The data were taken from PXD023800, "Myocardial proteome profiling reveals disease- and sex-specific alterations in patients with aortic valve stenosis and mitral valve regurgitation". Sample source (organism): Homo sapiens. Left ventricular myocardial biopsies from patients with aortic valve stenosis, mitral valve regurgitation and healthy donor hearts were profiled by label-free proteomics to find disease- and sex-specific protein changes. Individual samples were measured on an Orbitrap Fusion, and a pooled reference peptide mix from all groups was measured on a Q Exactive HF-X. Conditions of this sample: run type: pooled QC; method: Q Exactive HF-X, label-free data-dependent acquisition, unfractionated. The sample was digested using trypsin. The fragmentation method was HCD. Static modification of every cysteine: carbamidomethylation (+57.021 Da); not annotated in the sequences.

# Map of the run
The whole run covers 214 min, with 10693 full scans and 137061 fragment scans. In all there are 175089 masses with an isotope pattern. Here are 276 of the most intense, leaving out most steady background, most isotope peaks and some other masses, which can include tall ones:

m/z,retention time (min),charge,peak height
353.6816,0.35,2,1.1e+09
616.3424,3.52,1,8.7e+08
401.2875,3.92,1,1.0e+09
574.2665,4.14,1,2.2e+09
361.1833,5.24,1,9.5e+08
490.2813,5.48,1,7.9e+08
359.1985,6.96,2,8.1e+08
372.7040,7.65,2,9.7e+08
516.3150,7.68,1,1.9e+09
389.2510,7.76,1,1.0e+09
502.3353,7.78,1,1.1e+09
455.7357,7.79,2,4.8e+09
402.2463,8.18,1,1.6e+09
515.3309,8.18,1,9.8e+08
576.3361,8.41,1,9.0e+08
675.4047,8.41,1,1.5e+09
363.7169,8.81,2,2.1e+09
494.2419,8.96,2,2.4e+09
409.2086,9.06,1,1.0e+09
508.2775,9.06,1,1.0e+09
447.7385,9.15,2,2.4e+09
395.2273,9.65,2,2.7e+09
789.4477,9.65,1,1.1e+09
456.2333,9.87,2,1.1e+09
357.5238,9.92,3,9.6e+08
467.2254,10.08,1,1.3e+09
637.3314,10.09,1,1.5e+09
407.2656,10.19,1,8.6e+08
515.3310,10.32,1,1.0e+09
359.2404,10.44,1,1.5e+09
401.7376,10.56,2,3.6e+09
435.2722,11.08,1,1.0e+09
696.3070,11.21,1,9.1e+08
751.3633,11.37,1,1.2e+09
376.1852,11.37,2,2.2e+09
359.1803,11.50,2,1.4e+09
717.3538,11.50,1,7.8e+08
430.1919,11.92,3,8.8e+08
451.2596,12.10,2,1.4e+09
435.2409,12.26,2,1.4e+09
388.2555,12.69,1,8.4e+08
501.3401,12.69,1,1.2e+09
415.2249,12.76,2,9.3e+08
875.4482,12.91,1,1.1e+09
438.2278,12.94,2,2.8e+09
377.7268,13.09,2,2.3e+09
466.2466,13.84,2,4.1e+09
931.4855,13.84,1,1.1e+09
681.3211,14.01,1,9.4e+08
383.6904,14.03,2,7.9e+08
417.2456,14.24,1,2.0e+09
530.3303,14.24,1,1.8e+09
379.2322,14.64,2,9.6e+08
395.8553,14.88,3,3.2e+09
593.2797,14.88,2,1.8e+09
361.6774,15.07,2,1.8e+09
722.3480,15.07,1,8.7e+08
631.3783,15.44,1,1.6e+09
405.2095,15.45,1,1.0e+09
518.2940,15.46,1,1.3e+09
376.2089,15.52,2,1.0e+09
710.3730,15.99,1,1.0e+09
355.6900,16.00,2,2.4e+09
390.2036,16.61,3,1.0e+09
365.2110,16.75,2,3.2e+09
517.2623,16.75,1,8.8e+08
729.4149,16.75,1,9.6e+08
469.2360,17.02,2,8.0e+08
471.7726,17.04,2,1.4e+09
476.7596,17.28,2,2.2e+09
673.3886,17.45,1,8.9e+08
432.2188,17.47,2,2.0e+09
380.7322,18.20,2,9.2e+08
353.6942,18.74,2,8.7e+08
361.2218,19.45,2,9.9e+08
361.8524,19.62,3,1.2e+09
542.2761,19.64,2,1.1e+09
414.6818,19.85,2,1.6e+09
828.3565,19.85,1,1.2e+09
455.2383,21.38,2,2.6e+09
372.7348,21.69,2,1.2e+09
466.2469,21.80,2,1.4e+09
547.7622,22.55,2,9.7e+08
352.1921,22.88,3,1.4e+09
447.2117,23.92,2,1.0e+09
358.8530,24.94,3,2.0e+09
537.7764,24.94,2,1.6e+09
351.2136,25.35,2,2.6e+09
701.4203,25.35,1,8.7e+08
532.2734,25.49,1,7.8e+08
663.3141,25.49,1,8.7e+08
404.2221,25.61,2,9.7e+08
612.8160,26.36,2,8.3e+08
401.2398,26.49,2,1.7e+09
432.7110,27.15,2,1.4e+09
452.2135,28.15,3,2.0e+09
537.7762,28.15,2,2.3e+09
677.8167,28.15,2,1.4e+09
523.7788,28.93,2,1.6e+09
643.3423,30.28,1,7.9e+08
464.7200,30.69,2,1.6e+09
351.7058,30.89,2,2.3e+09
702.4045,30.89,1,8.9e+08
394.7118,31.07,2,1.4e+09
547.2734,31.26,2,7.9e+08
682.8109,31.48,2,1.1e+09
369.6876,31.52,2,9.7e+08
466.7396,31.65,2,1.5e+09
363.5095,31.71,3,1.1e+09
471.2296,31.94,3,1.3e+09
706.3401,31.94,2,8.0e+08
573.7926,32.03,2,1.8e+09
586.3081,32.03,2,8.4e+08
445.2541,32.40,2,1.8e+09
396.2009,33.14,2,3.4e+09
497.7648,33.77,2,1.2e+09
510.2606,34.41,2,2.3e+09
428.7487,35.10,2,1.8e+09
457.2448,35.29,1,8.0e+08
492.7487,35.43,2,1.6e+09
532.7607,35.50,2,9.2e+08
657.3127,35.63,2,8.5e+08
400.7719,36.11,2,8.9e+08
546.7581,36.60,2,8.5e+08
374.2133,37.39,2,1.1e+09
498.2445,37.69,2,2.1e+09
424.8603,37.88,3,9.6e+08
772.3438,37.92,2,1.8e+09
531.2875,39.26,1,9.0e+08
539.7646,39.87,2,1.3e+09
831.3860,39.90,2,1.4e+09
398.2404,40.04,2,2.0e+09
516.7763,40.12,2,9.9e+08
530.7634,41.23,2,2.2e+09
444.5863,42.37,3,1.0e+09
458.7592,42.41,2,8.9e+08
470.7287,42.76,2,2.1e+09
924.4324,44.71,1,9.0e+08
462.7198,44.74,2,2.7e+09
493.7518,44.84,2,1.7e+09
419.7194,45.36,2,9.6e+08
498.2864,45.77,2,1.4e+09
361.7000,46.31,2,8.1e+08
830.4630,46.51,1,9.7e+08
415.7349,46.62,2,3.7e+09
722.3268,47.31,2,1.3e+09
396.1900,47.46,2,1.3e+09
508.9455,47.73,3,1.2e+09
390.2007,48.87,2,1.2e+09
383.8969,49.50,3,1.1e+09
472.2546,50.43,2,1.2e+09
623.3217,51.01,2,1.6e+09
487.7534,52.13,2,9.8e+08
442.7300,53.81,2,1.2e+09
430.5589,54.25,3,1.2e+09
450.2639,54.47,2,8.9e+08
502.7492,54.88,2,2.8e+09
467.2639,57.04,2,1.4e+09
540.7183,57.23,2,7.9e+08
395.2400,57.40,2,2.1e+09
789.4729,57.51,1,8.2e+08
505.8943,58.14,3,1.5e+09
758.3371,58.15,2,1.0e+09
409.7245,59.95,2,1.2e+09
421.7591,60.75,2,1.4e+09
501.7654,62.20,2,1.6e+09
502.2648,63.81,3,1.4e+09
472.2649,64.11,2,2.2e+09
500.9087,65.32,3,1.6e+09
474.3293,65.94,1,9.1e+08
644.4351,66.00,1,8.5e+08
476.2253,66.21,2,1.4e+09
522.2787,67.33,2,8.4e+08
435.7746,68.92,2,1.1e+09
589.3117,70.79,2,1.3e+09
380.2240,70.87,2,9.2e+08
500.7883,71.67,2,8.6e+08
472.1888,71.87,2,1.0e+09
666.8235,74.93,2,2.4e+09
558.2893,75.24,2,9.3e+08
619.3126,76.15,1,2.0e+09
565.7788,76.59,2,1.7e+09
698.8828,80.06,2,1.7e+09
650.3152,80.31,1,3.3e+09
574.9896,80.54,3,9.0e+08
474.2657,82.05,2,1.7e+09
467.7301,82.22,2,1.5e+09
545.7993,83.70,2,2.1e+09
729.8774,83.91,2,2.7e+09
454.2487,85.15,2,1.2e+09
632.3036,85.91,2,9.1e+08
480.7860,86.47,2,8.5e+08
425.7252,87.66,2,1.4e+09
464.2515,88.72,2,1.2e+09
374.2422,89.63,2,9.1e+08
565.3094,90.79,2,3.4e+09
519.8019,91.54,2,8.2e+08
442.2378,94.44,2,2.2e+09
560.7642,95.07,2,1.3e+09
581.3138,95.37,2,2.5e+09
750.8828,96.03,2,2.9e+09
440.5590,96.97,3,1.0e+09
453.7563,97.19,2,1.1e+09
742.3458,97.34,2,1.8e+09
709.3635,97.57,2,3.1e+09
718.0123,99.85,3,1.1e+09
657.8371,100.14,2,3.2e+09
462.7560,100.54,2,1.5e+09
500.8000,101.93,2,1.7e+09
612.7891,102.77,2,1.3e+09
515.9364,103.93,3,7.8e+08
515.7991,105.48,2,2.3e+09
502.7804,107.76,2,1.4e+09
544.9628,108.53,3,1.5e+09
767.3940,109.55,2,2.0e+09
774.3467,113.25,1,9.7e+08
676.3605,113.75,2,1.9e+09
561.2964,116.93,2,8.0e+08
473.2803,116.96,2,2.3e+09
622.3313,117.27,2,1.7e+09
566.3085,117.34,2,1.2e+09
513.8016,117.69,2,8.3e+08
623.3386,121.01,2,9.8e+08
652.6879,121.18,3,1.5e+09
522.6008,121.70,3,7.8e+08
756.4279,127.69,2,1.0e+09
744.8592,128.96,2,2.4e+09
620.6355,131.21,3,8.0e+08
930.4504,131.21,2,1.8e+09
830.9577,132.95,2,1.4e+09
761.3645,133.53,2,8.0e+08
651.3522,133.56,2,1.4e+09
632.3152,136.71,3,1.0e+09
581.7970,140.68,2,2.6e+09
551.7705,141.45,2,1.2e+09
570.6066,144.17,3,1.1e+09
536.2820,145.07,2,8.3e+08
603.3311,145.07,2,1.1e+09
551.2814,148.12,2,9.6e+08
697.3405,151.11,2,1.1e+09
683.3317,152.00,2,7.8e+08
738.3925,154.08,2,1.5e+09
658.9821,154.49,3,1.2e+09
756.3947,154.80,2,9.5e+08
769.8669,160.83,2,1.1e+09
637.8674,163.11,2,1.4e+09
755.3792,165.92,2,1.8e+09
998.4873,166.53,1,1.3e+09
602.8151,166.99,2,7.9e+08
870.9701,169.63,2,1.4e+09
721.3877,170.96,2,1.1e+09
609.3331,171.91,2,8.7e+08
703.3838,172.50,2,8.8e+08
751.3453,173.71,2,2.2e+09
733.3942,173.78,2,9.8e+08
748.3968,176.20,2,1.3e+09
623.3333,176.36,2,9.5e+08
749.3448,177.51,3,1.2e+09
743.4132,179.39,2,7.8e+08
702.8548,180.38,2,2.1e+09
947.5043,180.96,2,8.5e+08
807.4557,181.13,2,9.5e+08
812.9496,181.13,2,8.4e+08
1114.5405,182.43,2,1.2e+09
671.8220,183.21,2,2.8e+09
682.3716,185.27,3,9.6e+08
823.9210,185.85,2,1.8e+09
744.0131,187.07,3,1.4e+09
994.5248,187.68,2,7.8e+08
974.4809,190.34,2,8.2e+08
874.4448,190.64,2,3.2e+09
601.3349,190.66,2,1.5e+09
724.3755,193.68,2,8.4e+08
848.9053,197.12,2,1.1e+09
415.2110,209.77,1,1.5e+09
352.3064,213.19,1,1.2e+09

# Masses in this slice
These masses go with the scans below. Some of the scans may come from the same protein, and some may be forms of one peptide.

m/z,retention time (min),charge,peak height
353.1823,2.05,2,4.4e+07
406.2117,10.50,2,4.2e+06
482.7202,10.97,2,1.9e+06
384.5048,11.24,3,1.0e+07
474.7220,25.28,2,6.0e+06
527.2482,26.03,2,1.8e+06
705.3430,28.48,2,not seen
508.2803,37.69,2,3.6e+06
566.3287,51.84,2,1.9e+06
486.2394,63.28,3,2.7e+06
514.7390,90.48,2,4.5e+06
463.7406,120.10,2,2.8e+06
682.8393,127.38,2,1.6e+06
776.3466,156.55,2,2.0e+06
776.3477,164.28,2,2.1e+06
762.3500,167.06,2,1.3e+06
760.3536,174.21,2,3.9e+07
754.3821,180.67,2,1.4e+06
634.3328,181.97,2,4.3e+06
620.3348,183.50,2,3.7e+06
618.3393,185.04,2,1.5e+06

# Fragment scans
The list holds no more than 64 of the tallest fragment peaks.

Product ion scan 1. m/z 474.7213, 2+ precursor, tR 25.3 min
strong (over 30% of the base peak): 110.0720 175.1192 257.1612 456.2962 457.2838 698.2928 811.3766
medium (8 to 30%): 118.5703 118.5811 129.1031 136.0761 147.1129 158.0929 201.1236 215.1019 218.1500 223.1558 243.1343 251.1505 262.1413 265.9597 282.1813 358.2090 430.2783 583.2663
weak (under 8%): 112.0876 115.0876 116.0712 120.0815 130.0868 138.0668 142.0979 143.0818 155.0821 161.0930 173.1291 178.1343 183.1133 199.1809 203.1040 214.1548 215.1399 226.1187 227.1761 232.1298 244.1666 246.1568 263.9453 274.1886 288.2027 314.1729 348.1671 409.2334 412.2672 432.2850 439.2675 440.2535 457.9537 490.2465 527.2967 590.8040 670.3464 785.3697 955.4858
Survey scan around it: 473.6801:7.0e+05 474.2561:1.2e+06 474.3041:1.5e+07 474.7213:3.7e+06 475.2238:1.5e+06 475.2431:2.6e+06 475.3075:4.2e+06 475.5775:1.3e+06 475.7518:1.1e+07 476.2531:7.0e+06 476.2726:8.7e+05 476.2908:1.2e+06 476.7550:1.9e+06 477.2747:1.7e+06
Labelled peaks:
y1: 175.1192
y4: 583.2663
y5: 698.2928
y6: 811.3766
b2: 251.1505
y1-NH3: 158.0929
b3-H2O: 348.1671
a2: 223.1558
imm. H: 110.0720
imm. R-NH3: 112.0876
imm. Y: 136.0761
Candidates:
1) HLDMYNR (confidence 0.95)
From: NADH dehydrogenase [ubiquinone] 1 beta subcomplex subunit 8, mitochondrial (NDUFB8, O95169)

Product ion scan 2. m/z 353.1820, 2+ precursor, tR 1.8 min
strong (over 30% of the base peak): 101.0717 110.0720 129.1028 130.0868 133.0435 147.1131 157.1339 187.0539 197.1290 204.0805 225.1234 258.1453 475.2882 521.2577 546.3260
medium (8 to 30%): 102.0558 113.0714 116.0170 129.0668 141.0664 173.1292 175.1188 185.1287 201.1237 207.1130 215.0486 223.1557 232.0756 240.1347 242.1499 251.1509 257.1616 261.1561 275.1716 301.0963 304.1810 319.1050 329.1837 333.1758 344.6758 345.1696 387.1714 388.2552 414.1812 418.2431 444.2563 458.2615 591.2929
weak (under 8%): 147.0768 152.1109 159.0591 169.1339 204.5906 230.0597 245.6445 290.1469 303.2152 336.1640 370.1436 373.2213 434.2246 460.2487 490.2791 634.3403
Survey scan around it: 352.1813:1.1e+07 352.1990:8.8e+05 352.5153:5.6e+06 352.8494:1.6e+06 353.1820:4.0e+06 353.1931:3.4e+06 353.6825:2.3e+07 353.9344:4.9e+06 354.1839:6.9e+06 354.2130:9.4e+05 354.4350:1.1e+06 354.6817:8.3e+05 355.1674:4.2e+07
Labelled peaks:
y1: 147.1131
y2: 261.1561
y4: 460.2487
y1-H2O: 129.1028
y1-NH3: 130.0868
b2-H2O: 141.0664
imm. Q: 101.0717
Candidates:
1) TGSQANK (confidence 0.40)
2) ASSQANK (confidence 0.25)
3) GGDISQK isolated at M+1 (confidence 0.10)
From: Protein Wnt-11 (WNT11, O96014), if the peptide is right

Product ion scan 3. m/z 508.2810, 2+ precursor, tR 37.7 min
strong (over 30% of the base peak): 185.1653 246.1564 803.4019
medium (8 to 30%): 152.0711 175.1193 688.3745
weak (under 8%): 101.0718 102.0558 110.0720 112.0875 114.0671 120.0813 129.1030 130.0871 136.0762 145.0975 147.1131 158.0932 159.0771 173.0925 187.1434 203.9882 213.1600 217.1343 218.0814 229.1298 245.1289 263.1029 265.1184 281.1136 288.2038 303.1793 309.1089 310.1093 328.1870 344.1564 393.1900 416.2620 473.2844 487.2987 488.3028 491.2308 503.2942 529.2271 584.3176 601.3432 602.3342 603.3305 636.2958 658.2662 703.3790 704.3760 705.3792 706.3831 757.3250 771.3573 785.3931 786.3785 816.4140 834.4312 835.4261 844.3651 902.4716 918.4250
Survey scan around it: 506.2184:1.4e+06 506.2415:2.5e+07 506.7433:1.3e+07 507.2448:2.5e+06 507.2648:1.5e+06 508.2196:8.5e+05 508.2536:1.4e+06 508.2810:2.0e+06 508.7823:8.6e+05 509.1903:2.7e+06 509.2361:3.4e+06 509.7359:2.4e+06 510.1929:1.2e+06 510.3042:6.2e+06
Labelled peaks:
y1: 175.1193
y2: 288.2038
y3: 416.2620
y4: 473.2844
y5: 601.3432
y6: 688.3745
y7: 803.4019
y8: 902.4716
b2: 213.1600
b3: 328.1870
y1-NH3: 158.0932
y5-NH3: 584.3176
y7-H2O: 785.3931
y7-NH3: 786.3785
a2: 185.1653
imm. Q: 101.0718
imm. R-NH3: 112.0875
Candidates:
1) LVN[+0.9840]SQGQLR (confidence 0.99)
From: Haloacid dehalogenase-like hydrolase domain-containing 5 (HDHD5, Q9BXW7)

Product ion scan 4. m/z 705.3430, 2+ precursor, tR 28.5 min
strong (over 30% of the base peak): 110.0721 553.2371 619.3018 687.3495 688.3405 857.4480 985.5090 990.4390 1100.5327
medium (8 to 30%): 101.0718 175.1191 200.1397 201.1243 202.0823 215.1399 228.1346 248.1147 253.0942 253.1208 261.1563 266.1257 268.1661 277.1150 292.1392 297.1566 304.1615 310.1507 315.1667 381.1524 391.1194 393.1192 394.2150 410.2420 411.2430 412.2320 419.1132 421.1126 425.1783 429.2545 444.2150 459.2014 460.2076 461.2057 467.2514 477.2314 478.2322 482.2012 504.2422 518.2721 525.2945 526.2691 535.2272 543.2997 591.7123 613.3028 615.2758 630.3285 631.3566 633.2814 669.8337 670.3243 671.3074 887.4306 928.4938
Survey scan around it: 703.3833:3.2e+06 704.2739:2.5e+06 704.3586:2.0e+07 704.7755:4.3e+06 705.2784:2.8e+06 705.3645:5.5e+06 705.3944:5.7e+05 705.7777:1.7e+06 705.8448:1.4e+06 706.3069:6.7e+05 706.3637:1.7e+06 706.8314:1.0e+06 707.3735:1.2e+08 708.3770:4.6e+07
Labelled peaks:
y1: 175.1191
y6: 518.2721
y7: 631.3566
y9: 857.4480
y10: 928.4938
y11: 985.5090
y12: 1100.5327
y13²⁺: 619.3018
y14²⁺: 669.8337
b3: 310.1507
b4: 425.1783
b5: 482.2012
b6: 553.2371
y5-NH3: 444.2150
b3-H2O: 292.1392
b6-H2O: 535.2272
HDGA internal: 381.1524
imm. H: 110.0721
Candidates:
1) ATHDGAPELGAGGTR (confidence 0.99)
From: Haloacid dehalogenase-like hydrolase domain-containing 5 (HDHD5, Q9BXW7)

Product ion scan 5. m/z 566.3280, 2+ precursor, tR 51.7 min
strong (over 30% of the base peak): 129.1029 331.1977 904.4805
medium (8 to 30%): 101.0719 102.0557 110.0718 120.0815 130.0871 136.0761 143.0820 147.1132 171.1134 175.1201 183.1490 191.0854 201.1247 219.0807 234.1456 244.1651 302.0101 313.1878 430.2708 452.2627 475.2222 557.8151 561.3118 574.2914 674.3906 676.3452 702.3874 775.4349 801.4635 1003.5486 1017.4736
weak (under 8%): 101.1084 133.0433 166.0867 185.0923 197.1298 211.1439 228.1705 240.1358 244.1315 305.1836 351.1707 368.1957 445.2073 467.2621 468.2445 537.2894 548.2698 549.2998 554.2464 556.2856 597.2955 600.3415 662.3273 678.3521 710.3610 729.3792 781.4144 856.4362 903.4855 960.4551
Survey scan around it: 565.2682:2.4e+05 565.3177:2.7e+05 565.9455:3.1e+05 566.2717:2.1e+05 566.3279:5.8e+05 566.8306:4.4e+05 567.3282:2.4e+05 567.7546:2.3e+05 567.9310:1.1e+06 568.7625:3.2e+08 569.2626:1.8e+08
Labelled peaks:
y1: 147.1132
y2: 234.1456
y3: 331.1977
y4: 430.2708
y5: 561.3118
y6: 674.3906
y7: 775.4349
y8: 904.4805
y9: 1003.5486
b2: 228.1705
b6: 702.3874
b7: 801.4635
y1-H2O: 129.1029
y1-NH3: 130.0871
y3-H2O: 313.1878
b2-NH3: 211.1439
a1: 101.1084
prec-NH3²⁺: 557.8151
ETLM internal: 475.2222
imm. E: 102.0557
Candidates:
1) KVETLMVPSK (confidence 0.99)
From: Kinectin (KTN1, Q86UP2)

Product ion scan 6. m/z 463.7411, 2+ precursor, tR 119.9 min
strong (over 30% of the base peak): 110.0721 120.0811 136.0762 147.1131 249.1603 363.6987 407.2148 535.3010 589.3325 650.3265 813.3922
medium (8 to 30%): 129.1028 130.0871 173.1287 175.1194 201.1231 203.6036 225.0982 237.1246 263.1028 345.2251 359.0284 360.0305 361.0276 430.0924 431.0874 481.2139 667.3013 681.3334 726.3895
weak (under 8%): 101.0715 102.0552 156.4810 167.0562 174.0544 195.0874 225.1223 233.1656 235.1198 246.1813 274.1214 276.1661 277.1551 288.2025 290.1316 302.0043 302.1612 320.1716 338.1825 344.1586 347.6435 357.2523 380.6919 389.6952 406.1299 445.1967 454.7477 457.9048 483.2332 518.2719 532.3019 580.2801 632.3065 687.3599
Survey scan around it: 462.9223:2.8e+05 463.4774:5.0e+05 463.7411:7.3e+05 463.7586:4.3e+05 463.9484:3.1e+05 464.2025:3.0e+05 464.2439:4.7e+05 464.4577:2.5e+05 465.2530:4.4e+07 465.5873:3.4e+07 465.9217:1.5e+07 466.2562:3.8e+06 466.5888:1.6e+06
Labelled peaks:
y1: 175.1194
y2: 288.2025
y3: 345.2251
y4: 535.3010
y5: 650.3265
y6: 813.3922
b2: 277.1551
y4-NH3: 518.2719
a2: 249.1603
imm. Y: 136.0762
Candidates:
1) LYDW[+3.9949]GLR (confidence 0.90)
From: MICOS complex subunit MIC26 (APOO, Q9BUR5)

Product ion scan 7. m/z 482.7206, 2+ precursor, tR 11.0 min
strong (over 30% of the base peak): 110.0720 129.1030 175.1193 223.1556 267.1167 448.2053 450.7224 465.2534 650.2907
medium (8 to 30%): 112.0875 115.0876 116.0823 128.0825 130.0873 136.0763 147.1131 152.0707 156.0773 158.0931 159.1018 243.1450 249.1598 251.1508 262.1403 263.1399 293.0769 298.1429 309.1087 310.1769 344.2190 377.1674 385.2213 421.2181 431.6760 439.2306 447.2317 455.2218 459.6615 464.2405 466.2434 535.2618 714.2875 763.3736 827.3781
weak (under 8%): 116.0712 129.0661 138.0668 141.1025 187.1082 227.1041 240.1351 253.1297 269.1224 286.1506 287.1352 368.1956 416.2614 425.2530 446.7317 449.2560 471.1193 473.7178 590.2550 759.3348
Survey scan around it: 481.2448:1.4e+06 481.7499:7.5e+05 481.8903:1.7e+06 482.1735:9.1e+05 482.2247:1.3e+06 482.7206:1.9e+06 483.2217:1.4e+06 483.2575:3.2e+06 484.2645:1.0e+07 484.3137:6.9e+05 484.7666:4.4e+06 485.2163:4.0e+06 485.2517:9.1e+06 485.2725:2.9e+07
Relative to scan 1, the neutral mass is about 16.00 Da heavier. Recurring here: that scan's b2 and y1. Shifted by that mass: that scan's y5 to 714.2875, y6 to 827.3781.
Labelled peaks:
y1: 175.1193
y5: 714.2875
y6: 827.3781
b2: 251.1508
y1-NH3: 158.0931
y4-CH4SO: 535.2618
y5-CH4SO: 650.2907
y6-CH4SO: 763.3736
a2: 223.1556
prec-CH4SO²⁺: 450.7224
prec-H2O²⁺: 473.7178
imm. H: 110.0720
imm. R-NH3: 112.0875
imm. Y: 136.0763
Candidates:
1) HLDM[+15.9949]YNR (confidence 0.95)
From: NADH dehydrogenase [ubiquinone] 1 beta subcomplex subunit 8, mitochondrial (NDUFB8, O95169)

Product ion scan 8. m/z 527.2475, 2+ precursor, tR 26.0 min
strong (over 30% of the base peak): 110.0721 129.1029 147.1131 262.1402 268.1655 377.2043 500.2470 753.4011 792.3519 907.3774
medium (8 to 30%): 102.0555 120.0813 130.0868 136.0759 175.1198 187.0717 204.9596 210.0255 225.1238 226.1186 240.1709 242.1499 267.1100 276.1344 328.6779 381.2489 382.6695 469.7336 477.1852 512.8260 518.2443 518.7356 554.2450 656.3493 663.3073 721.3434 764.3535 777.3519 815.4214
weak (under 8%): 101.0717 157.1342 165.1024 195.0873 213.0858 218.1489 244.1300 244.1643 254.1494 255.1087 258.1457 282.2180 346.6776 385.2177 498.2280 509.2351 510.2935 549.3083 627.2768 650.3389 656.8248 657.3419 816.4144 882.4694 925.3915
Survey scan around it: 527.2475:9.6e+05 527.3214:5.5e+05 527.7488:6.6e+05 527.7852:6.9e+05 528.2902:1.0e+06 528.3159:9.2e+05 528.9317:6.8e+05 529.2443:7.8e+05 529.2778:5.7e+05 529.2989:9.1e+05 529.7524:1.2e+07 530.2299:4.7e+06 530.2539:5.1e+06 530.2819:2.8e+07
Labelled peaks:
y1: 147.1131
y2: 262.1402
y4: 554.2450
y7²⁺: 469.7336
b3: 385.2177
b4: 500.2470
b5: 663.3073
b6: 792.3519
b7: 907.3774
y1-H2O: 129.1029
y1-NH3: 130.0868
y2-H2O: 244.1300
y6-H2O: 764.3535
b2-NH3: 255.1087
prec-H2O²⁺: 518.2443
prec-NH3²⁺: 518.7356
imm. E: 102.0555
imm. Y: 136.0759
Candidates:
1) DRLDYEDK (confidence 0.99)
From: Liprin-beta-1 (PPFIBP1, Q86W92)

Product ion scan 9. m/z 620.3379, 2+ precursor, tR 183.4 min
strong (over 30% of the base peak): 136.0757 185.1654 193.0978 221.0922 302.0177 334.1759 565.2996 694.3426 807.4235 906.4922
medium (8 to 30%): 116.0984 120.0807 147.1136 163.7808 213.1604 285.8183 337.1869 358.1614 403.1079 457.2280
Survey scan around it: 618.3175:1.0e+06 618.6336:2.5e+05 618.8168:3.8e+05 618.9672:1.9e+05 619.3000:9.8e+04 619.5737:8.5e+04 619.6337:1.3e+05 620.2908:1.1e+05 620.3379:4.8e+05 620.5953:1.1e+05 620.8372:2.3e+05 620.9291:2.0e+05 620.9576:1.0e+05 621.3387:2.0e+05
Labelled peaks:
y1: 147.1136
y2: 337.1869
y4: 565.2996
y5: 694.3426
y6: 807.4235
y7: 906.4922
b2: 221.0922
b3: 334.1759
a2: 193.0978
IV-CO internal: 185.1654
IV internal: 213.1604
IED internal: 358.1614
VIED internal: 457.2280
imm. Y: 136.0757
Candidates:
1) GYIVIEDLW[+3.9949]K (confidence 0.90)
From: MICOS complex subunit MIC26 (APOO, Q9BUR5)

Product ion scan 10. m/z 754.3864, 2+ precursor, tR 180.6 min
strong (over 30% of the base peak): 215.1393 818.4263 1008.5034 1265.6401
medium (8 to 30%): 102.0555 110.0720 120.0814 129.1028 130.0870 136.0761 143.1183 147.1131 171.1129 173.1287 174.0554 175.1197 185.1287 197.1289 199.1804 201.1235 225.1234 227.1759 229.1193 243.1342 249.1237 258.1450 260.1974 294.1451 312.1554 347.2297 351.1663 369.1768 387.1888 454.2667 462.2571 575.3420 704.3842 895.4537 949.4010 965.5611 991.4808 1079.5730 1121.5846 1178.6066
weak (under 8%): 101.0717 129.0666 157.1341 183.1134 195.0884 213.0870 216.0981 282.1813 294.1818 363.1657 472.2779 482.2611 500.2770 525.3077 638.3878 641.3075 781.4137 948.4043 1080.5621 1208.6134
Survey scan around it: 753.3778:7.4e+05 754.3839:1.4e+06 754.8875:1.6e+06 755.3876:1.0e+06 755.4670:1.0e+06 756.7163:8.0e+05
Labelled peaks:
y1: 147.1131
y2: 260.1974
y3: 347.2297
y4: 462.2571
y5: 575.3420
y6: 704.3842
y7: 818.4263
y8: 1008.5034
y9: 1121.5846
y10: 1178.6066
y11: 1265.6401
b2: 243.1342
b4: 387.1888
b5: 500.2770
y1-H2O: 129.1028
y1-NH3: 130.0870
y8-NH3: 991.4808
b2-H2O: 225.1234
b3-H2O: 312.1554
b4-H2O: 369.1768
b5-H2O: 482.2611
a1: 102.0555
a2: 215.1393
a5: 472.2779
GL-CO internal: 143.1183
GL internal: 171.1129
IS-CO internal: 173.1287
IS-H2O internal: 183.1134
IS internal: 201.1235
LD internal: 229.1193
ISG internal: 258.1450
Candidates:
1) EISGLW[+3.9949]NELDSLK (confidence 0.90)
From: Kinectin (KTN1, Q86UP2)

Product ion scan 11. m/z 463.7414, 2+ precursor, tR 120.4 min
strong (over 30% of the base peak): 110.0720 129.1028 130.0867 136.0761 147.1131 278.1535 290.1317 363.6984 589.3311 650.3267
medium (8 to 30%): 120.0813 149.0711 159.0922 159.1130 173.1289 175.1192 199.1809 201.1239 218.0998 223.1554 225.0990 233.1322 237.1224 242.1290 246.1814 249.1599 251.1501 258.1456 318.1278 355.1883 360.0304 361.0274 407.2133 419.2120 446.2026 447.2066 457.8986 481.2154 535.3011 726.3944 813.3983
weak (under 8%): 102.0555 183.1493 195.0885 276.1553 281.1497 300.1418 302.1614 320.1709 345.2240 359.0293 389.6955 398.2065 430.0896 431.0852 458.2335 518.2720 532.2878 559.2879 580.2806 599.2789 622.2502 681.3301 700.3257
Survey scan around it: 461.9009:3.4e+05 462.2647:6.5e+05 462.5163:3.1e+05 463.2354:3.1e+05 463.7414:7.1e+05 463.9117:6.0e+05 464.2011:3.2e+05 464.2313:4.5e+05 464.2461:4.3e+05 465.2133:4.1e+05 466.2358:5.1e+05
The same precursor as scan 6. Recurring here: that scan's y1, y3, y4, y5 and y6.
Labelled peaks:
y1: 175.1192
y3: 345.2240
y4: 535.3011
y5: 650.3267
y6: 813.3983
y4-NH3: 518.2720
a2: 249.1599
imm. Y: 136.0761
imm. W: 159.0922
Candidates:
1) LYDW[+3.9949]GLR (confidence 0.75)
From: MICOS complex subunit MIC26 (APOO, Q9BUR5), if the peptide is right

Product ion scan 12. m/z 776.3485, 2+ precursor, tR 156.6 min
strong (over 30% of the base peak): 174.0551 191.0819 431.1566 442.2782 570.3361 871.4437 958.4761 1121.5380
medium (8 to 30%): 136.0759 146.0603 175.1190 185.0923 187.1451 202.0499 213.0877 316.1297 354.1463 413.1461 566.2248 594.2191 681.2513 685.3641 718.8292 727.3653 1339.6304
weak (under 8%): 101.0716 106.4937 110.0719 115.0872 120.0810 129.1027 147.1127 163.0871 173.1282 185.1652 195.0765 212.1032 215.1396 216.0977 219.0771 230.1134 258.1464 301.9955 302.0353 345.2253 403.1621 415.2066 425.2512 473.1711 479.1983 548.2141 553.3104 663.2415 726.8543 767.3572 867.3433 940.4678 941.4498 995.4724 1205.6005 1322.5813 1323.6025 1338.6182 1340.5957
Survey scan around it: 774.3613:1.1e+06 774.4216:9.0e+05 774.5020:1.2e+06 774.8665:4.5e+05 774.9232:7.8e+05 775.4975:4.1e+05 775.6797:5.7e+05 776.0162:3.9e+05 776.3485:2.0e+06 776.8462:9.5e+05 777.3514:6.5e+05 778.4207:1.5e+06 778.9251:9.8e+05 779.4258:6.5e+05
Labelled peaks:
y1: 175.1190
y3: 345.2253
y4: 442.2782
y5: 570.3361
y6: 685.3641
y7: 871.4437
y8: 958.4761
y9: 1121.5380
y11²⁺: 718.8292
b2: 213.0877
b3: 431.1566
b4: 594.2191
b5: 681.2513
y4-NH3: 425.2512
y5-NH3: 553.3104
y8-H2O: 940.4678
y8-NH3: 941.4498
y10-NH3: 1322.5813
b2-H2O: 195.0765
b3-H2O: 413.1461
b5-H2O: 663.2415
a2: 185.0923
a3: 403.1621
a4: 566.2248
PW[+31.9898] internal: 316.1297
imm. Q: 101.0716
imm. Y: 136.0759
Candidates:
1) DPW[+31.9898]YSWDQPGLR (confidence 0.90)
From: NADH dehydrogenase [ubiquinone] 1 beta subcomplex subunit 8, mitochondrial (NDUFB8, O95169)

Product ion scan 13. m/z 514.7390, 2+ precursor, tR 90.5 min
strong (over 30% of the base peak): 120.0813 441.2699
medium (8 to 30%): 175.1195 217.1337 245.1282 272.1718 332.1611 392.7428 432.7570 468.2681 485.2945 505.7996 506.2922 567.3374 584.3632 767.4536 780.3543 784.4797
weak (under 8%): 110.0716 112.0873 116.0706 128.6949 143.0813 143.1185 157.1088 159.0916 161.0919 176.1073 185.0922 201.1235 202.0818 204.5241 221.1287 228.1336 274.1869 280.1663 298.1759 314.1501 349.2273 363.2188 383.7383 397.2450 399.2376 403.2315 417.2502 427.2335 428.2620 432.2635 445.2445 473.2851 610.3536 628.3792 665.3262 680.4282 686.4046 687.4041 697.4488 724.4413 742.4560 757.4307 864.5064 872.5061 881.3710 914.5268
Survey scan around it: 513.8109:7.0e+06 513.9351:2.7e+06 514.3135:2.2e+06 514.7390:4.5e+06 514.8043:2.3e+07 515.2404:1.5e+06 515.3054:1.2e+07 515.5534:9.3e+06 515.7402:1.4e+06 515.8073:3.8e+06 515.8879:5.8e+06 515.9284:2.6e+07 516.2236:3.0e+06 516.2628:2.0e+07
Labelled peaks:
y1: 175.1195
y2: 274.1869
y3: 403.2315
y5: 665.3262
y6: 780.3543
y1-H2O: 157.1088
a2: 221.1287
imm. R-NH3: 112.0873
imm. F: 120.0813
Candidates:
1) FTDFDEVR (confidence 0.98)
From: Dynamin-2 (DNM2, P50570) (or a close relative)

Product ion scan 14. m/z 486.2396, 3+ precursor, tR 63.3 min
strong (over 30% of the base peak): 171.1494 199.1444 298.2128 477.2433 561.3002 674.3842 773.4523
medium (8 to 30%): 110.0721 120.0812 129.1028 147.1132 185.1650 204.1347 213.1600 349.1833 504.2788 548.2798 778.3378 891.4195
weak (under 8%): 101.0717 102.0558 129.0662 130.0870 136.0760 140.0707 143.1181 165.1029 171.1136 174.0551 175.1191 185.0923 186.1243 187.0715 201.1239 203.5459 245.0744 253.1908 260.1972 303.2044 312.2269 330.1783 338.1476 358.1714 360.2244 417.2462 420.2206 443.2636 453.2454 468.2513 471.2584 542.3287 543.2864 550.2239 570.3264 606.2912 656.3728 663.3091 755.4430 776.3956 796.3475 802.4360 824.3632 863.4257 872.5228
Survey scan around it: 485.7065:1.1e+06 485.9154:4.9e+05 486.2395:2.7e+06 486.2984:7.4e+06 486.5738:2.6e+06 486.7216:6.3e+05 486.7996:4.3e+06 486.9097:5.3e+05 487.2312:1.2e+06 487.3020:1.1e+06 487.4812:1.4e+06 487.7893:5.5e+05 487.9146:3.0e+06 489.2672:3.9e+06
Labelled peaks:
y1: 175.1191
y3: 349.1833
y4: 420.2206
y5: 477.2433
y6: 548.2798
y8: 776.3956
b7: 796.3475
b5-H2O: 550.2239
b6-H2O: 663.3091
b7-H2O: 778.3378
b8-H2O: 891.4195
a1: 102.0558
imm. H: 110.0721
Candidates:
1) ETAEHLDLAGASSR (confidence 0.99)
From: Liprin-beta-1 (PPFIBP1, Q86W92)

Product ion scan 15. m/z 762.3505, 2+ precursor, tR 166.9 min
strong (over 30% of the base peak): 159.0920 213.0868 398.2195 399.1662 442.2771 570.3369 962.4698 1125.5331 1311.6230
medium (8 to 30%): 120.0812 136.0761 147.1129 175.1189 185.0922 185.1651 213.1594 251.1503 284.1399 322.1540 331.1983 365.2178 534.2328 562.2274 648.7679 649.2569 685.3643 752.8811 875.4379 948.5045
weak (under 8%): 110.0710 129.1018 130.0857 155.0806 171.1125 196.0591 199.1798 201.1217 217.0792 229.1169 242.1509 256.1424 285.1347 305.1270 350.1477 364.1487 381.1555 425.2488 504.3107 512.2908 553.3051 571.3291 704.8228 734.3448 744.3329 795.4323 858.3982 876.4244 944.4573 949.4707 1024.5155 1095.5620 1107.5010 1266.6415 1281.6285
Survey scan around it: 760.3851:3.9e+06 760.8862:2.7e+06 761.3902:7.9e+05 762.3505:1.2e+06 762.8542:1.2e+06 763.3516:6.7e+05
Relative to scan 12, the neutral mass is about 28.00 Da lighter. Recurring here: scan 12's b2, y1, y4, y5 and y6.
Labelled peaks:
y1: 175.1189
y4: 442.2771
y5: 570.3369
y6: 685.3643
y7: 875.4379
y8: 962.4698
y9: 1125.5331
y10: 1311.6230
b2: 213.0868
b3: 399.1662
b4: 562.2274
b5: 649.2569
y4-NH3: 425.2488
y5-NH3: 553.3051
y8-H2O: 944.4573
b3-H2O: 381.1555
a2: 185.0922
a4: 534.2328
PG internal: 155.0806
GL internal: 171.1125
PW-CO internal: 256.1424
PW internal: 284.1399
WY-CO internal: 322.1540
WY internal: 350.1477
imm. Y: 136.0761
imm. W: 159.0920
Candidates:
1) DPWYSW[+3.9949]DQPGLR (confidence 0.90)
From: NADH dehydrogenase [ubiquinone] 1 beta subcomplex subunit 8, mitochondrial (NDUFB8, O95169)

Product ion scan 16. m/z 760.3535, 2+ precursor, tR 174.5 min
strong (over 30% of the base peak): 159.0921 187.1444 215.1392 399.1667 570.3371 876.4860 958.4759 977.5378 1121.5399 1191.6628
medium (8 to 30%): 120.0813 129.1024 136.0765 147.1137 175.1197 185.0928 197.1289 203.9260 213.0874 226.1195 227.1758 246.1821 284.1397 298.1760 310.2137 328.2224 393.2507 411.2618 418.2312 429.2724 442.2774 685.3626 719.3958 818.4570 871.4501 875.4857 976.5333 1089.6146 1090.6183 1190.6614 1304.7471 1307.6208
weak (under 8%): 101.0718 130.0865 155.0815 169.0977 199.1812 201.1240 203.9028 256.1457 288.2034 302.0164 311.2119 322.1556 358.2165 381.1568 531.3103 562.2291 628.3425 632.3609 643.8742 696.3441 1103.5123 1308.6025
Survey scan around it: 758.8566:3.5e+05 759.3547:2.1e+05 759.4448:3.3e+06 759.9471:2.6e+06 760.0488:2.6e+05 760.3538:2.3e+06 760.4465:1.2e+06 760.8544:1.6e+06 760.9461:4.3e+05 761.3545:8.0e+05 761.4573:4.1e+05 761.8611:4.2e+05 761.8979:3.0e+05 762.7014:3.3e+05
Relative to scan 15, the neutral mass is about 3.99 Da lighter. Shared peaks include scan 15's b2, b3, b4, y1, y4, y5 and y6. Shifted by that mass: that scan's y7 to 871.4501, y8 to 958.4759, y9 to 1121.5399, y10 to 1307.6208.
Labelled peaks:
y1: 175.1197
y2: 288.2034
y4: 442.2774
y5: 570.3371
y6: 685.3626
y7: 871.4501
y8: 958.4759
y9: 1121.5399
y10: 1307.6208
b2: 213.0874
b3: 399.1667
b4: 562.2291
b3-H2O: 381.1568
a2: 185.0928
imm. Q: 101.0718
imm. Y: 136.0765
imm. W: 159.0921
Candidates:
1) DPWYSWDQPGLR (confidence 0.99)
From: NADH dehydrogenase [ubiquinone] 1 beta subcomplex subunit 8, mitochondrial (NDUFB8, O95169)
Another precursor seems to contribute: TILTLTGVSTLGDVK/2 at m/z 759.44, with y1 147.1137, b2 215.1392, y2 246.1821, b3 328.2224, y4 418.2312, b4 429.2724, y6 632.3609, y7 719.3958, y9 875.4857, y10 976.5333, y11 1089.6146, y12 1190.6614

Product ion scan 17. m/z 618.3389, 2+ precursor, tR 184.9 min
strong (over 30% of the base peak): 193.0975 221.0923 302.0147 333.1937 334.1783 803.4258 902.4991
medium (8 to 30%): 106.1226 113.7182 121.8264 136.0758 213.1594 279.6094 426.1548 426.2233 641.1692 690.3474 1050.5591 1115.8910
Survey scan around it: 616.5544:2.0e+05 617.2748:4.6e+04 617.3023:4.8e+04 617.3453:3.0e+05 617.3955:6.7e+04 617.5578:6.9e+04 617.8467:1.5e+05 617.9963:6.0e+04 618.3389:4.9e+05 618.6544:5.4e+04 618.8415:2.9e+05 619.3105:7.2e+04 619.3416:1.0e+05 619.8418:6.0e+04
Relative to scan 9, the neutral mass is about 4.00 Da lighter. Shared peaks include scan 9's b2 and b3. Moved by the same mass: scan 9's y2 to 333.1937, y5 to 690.3474, y6 to 803.4258, y7 to 902.4991.
Labelled peaks:
y2: 333.1937
y5: 690.3474
y6: 803.4258
y7: 902.4991
b2: 221.0923
b3: 334.1783
a2: 193.0975
IV internal: 213.1594
imm. Y: 136.0758
Candidates:
1) GYIVIEDLWK (confidence 0.99)
From: MICOS complex subunit MIC26 (APOO, Q9BUR5)

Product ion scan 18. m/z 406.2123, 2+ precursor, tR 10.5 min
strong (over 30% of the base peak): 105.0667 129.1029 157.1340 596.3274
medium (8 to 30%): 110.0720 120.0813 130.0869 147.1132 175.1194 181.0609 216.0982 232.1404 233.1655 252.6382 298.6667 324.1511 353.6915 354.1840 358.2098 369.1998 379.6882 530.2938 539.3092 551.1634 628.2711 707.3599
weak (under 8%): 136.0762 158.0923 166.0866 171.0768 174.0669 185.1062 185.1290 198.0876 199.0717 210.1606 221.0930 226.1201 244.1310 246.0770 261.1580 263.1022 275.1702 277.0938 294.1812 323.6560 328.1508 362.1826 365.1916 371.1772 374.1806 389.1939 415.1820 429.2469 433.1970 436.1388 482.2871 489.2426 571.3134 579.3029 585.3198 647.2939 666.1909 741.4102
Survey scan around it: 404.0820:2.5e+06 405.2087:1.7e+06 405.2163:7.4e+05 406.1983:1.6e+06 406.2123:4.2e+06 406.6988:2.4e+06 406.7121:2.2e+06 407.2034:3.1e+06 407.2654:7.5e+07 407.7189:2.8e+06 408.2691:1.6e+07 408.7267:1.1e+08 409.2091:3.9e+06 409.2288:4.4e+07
Labelled peaks:
y1: 175.1194
y2: 232.1404
y3: 369.1998
y4: 482.2871
y5: 539.3092
y6: 596.3274
y6²⁺: 298.6667
b2: 216.0982
y1-NH3: 158.0923
y6-NH3: 579.3029
y7-NH3: 707.3599
y7-NH3²⁺: 354.1840
b2-H2O: 198.0876
b2-NH3: 199.0717
GGIH internal: 365.1916
imm. H: 110.0720
Candidates:
1) SQGGIHGR (confidence 0.99)
From: Glutamate dehydrogenase 1, mitochondrial (GLUD1, P00367) (or a close relative)

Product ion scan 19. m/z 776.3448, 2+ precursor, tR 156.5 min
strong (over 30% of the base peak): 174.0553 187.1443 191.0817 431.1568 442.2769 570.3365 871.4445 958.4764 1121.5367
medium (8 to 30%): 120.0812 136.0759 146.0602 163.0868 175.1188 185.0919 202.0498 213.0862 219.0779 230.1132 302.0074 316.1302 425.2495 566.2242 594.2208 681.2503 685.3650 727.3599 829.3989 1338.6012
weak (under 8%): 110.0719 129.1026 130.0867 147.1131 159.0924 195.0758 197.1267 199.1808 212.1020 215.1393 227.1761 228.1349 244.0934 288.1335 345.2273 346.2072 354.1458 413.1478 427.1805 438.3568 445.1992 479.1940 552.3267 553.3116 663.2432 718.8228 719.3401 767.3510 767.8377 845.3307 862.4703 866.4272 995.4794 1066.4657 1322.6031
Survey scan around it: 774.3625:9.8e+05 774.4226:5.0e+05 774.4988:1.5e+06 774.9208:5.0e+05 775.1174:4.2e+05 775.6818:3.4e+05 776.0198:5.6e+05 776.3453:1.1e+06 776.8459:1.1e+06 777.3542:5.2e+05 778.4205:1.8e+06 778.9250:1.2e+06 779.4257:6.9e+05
Same precursor as scan 12 and at about the same time. Shared peaks include scan 12's y1, y3, y4, y5, y6, y7, y8 and y9.
Labelled peaks:
y1: 175.1188
y3: 345.2273
y4: 442.2769
y5: 570.3365
y6: 685.3650
y7: 871.4445
y8: 958.4764
y9: 1121.5367
b2: 213.0862
b3: 431.1568
b4: 594.2208
b5: 681.2503
y4-NH3: 425.2495
y5-NH3: 553.3116
b2-H2O: 195.0758
b3-H2O: 413.1478
b5-H2O: 663.2432
a2: 185.0919
a4: 566.2242
prec-H2O²⁺: 767.3510
prec-NH3²⁺: 767.8377
DQ internal: 244.0934
PW[+31.9898]-CO internal: 288.1335
PW[+31.9898] internal: 316.1302
PW[+31.9898]Y internal: 479.1940
imm. Y: 136.0759
imm. W: 159.0924
Candidates:
1) DPW[+31.9898]YSWDQPGLR (confidence 0.90)
From: NADH dehydrogenase [ubiquinone] 1 beta subcomplex subunit 8, mitochondrial (NDUFB8, O95169)

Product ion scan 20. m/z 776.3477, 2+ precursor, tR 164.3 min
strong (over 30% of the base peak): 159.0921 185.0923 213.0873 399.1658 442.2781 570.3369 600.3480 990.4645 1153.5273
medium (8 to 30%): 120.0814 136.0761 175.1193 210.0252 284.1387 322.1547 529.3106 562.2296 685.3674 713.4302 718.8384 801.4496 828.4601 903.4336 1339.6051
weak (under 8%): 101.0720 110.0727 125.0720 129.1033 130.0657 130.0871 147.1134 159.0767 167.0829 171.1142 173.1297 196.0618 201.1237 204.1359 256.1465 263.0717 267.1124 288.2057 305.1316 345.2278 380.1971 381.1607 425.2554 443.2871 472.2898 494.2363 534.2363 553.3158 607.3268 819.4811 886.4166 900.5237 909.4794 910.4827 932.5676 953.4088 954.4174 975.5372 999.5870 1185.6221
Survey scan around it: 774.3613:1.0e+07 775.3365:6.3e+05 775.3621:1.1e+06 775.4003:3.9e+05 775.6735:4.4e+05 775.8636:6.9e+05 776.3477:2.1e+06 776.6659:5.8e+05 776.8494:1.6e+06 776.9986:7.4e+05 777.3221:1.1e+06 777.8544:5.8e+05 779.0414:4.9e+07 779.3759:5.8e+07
Same precursor as scan 12, but 8 min later. A modification may sit on another residue here, which would move the fragments between the two sites. Recurring here: scan 12's b2, y1, y3, y4, y5, y6 and y11²⁺.
Labelled peaks:
y1: 175.1193
y2: 288.2057
y3: 345.2278
y4: 442.2781
y5: 570.3369
y6: 685.3674
y7: 903.4336
y8: 990.4645
y9: 1153.5273
y10: 1339.6051
y11²⁺: 718.8384
b2: 213.0873
b3: 399.1658
b4: 562.2296
y4-NH3: 425.2554
y5-NH3: 553.3158
y7-NH3: 886.4166
b3-H2O: 381.1607
a2: 185.0923
a4: 534.2363
GL internal: 171.1142
PW-CO internal: 256.1465
PW internal: 284.1387
imm. Q: 101.0720
imm. Y: 136.0761
imm. W: 159.0921
Candidates:
1) DPWYSW[+31.9898]DQPGLR (confidence 0.90)
From: NADH dehydrogenase [ubiquinone] 1 beta subcomplex subunit 8, mitochondrial (NDUFB8, O95169)

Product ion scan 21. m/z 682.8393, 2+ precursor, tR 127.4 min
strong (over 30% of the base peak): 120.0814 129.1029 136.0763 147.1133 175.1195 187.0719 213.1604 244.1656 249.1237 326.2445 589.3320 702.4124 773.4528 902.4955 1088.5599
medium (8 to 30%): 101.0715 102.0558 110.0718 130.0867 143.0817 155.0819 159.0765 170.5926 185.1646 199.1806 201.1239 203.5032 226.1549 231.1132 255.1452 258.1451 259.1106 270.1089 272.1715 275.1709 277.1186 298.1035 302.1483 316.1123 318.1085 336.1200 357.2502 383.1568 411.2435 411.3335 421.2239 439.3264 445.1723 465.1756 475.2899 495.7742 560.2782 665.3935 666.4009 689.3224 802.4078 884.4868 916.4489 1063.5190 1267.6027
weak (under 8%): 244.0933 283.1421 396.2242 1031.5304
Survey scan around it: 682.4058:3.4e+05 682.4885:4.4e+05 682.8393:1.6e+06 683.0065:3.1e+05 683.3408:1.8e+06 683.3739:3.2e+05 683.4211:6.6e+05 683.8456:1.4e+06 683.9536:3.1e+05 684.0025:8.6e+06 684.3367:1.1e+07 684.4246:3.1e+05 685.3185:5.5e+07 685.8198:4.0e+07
Labelled peaks:
y1: 147.1133
y2: 275.1709
y4: 475.2899
y5: 589.3320
y6: 702.4124
y7: 773.4528
y8: 902.4955
y9: 1031.5304
y10: 1088.5599
b2: 277.1186
y1-H2O: 129.1029
y1-NH3: 130.0867
y2-NH3: 258.1451
y8-H2O: 884.4868
b2-H2O: 259.1106
b4-H2O: 445.1723
a1: 102.0558
a2: 249.1237
GEE-H2O internal: 298.1035
GEE internal: 316.1123
imm. Q: 101.0715
imm. F: 120.0814
Candidates:
1) EFGEEALNSLQK (confidence 0.99)
From: ADP-ribose pyrophosphatase, mitochondrial (NUDT9, Q9BW91)

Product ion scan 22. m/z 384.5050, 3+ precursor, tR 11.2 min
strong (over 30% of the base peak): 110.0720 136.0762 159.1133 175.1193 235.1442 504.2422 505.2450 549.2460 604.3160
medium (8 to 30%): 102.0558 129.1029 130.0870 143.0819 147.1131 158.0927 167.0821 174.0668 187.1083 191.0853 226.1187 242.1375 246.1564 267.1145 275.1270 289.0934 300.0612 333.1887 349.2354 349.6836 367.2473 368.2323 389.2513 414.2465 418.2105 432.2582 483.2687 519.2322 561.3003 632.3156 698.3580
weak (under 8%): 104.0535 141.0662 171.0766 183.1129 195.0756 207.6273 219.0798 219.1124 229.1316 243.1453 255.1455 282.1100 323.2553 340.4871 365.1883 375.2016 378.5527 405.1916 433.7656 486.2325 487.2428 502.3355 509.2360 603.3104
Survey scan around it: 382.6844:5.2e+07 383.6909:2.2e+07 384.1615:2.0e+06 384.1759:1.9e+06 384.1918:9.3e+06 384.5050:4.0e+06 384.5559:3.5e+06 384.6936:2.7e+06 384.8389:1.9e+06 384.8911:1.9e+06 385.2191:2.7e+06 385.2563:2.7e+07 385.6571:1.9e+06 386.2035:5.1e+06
Labelled peaks:
y1: 175.1193
y4: 432.2582
y5: 561.3003
y1-NH3: 158.0927
y4-H2O: 414.2465
y4-H2O²⁺: 207.6273
imm. E: 102.0558
imm. M: 104.0535
Candidates:
1) QMEDSEGTVR (confidence 0.75)
2) LNSEGM[+15.9949]EEAR (confidence 0.10)
From: Liprin-beta-1 (PPFIBP1, Q86W92), if the peptide is right

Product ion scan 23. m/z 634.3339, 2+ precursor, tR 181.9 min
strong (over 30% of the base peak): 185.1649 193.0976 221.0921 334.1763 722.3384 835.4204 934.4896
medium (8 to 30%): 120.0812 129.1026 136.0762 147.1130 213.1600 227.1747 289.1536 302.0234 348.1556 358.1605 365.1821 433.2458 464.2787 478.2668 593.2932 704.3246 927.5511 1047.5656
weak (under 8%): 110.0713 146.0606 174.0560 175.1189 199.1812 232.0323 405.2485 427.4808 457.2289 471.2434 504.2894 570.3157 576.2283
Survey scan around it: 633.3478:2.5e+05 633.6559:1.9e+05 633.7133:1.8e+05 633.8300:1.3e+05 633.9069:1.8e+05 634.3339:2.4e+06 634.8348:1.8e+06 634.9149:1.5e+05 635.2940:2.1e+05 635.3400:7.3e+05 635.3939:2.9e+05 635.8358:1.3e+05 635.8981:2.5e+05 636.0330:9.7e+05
Against scan 17, the neutral mass is about 31.99 Da heavier. Recurring here: scan 17's b2 and b3. Moved by the same mass: that scan's y2 to 365.1821, y5 to 722.3384, y6 to 835.4204, y7 to 934.4896.
Labelled peaks:
y1: 147.1130
y2: 365.1821
y3: 478.2668
y4: 593.2932
y5: 722.3384
y6: 835.4204
y7: 934.4896
y8: 1047.5656
b2: 221.0921
b3: 334.1763
b4: 433.2458
y1-H2O: 129.1026
y2-NH3: 348.1556
y5-H2O: 704.3246
a2: 193.0976
a4: 405.2485
IV-CO internal: 185.1649
IV internal: 213.1600
IED internal: 358.1605
VIED internal: 457.2289
IEDL internal: 471.2434
EDLW[+31.9898] internal: 576.2283
imm. Y: 136.0762
Candidates:
1) GYIVIEDLW[+31.9898]K (confidence 0.90)
From: MICOS complex subunit MIC26 (APOO, Q9BUR5)

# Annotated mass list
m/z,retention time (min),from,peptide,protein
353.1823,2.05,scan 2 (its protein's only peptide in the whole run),TGSQANK (only a guess),"WNT11, if the peptide is right (rests on one peptide)"
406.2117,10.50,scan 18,SQGGIHGR,GLUD1 (or a close relative)
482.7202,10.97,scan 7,HLDM[+15.9949]YNR,NDUFB8
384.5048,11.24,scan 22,QMEDSEGTVR (uncertain),"PPFIBP1, if the peptide is right"
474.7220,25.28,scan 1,HLDMYNR,NDUFB8
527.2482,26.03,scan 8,DRLDYEDK,PPFIBP1
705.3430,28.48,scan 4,ATHDGAPELGAGGTR,HDHD5
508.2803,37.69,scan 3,LVN[+0.9840]SQGQLR,HDHD5
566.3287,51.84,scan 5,KVETLMVPSK,KTN1
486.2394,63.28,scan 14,ETAEHLDLAGASSR,PPFIBP1
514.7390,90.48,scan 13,FTDFDEVR,DNM2 (or a close relative)
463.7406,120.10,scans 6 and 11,LYDW[+3.9949]GLR,APOO
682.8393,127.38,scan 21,EFGEEALNSLQK,NUDT9
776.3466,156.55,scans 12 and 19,DPW[+31.9898]YSWDQPGLR,NDUFB8
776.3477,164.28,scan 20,DPWYSW[+31.9898]DQPGLR,NDUFB8
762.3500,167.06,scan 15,DPWYSW[+3.9949]DQPGLR,NDUFB8
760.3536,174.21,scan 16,DPWYSWDQPGLR,NDUFB8
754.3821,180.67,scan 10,EISGLW[+3.9949]NELDSLK,KTN1
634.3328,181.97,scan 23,GYIVIEDLW[+31.9898]K,APOO
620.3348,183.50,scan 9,GYIVIEDLW[+3.9949]K,APOO
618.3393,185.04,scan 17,GYIVIEDLWK,APOO

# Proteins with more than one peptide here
- Scans 1, 7, 12, 15, 16, 19 and 20: 2 peptides of NADH dehydrogenase [ubiquinone] 1 beta subcomplex subunit 8, mitochondrial (NDUFB8, O95169). These scans cover residues 87-98 and 108-114 of its 186 residues.
- Scans 3 and 4: 2 peptides of Haloacid dehalogenase-like hydrolase domain-containing 5 (HDHD5, Q9BXW7). These scans cover residues 74-82 and 332-346 of its 423 residues.
- Scans 5 and 10: 2 peptides of Kinectin (KTN1, Q86UP2). These scans cover residues 180-189 and 1007-1019 of its 1357 residues.
- Scans 6, 9, 17 and 23: 2 peptides of MICOS complex subunit MIC26 (APOO, Q9BUR5). These scans cover residues 166-182 of its 198 residues. Scan 11 may belong here too.
- Scans 8 and 14: 2 peptides of Liprin-beta-1 (PPFIBP1, Q86W92). These scans cover residues 189-196 and 550-563 of its 1011 residues. Scan 22 may belong here too.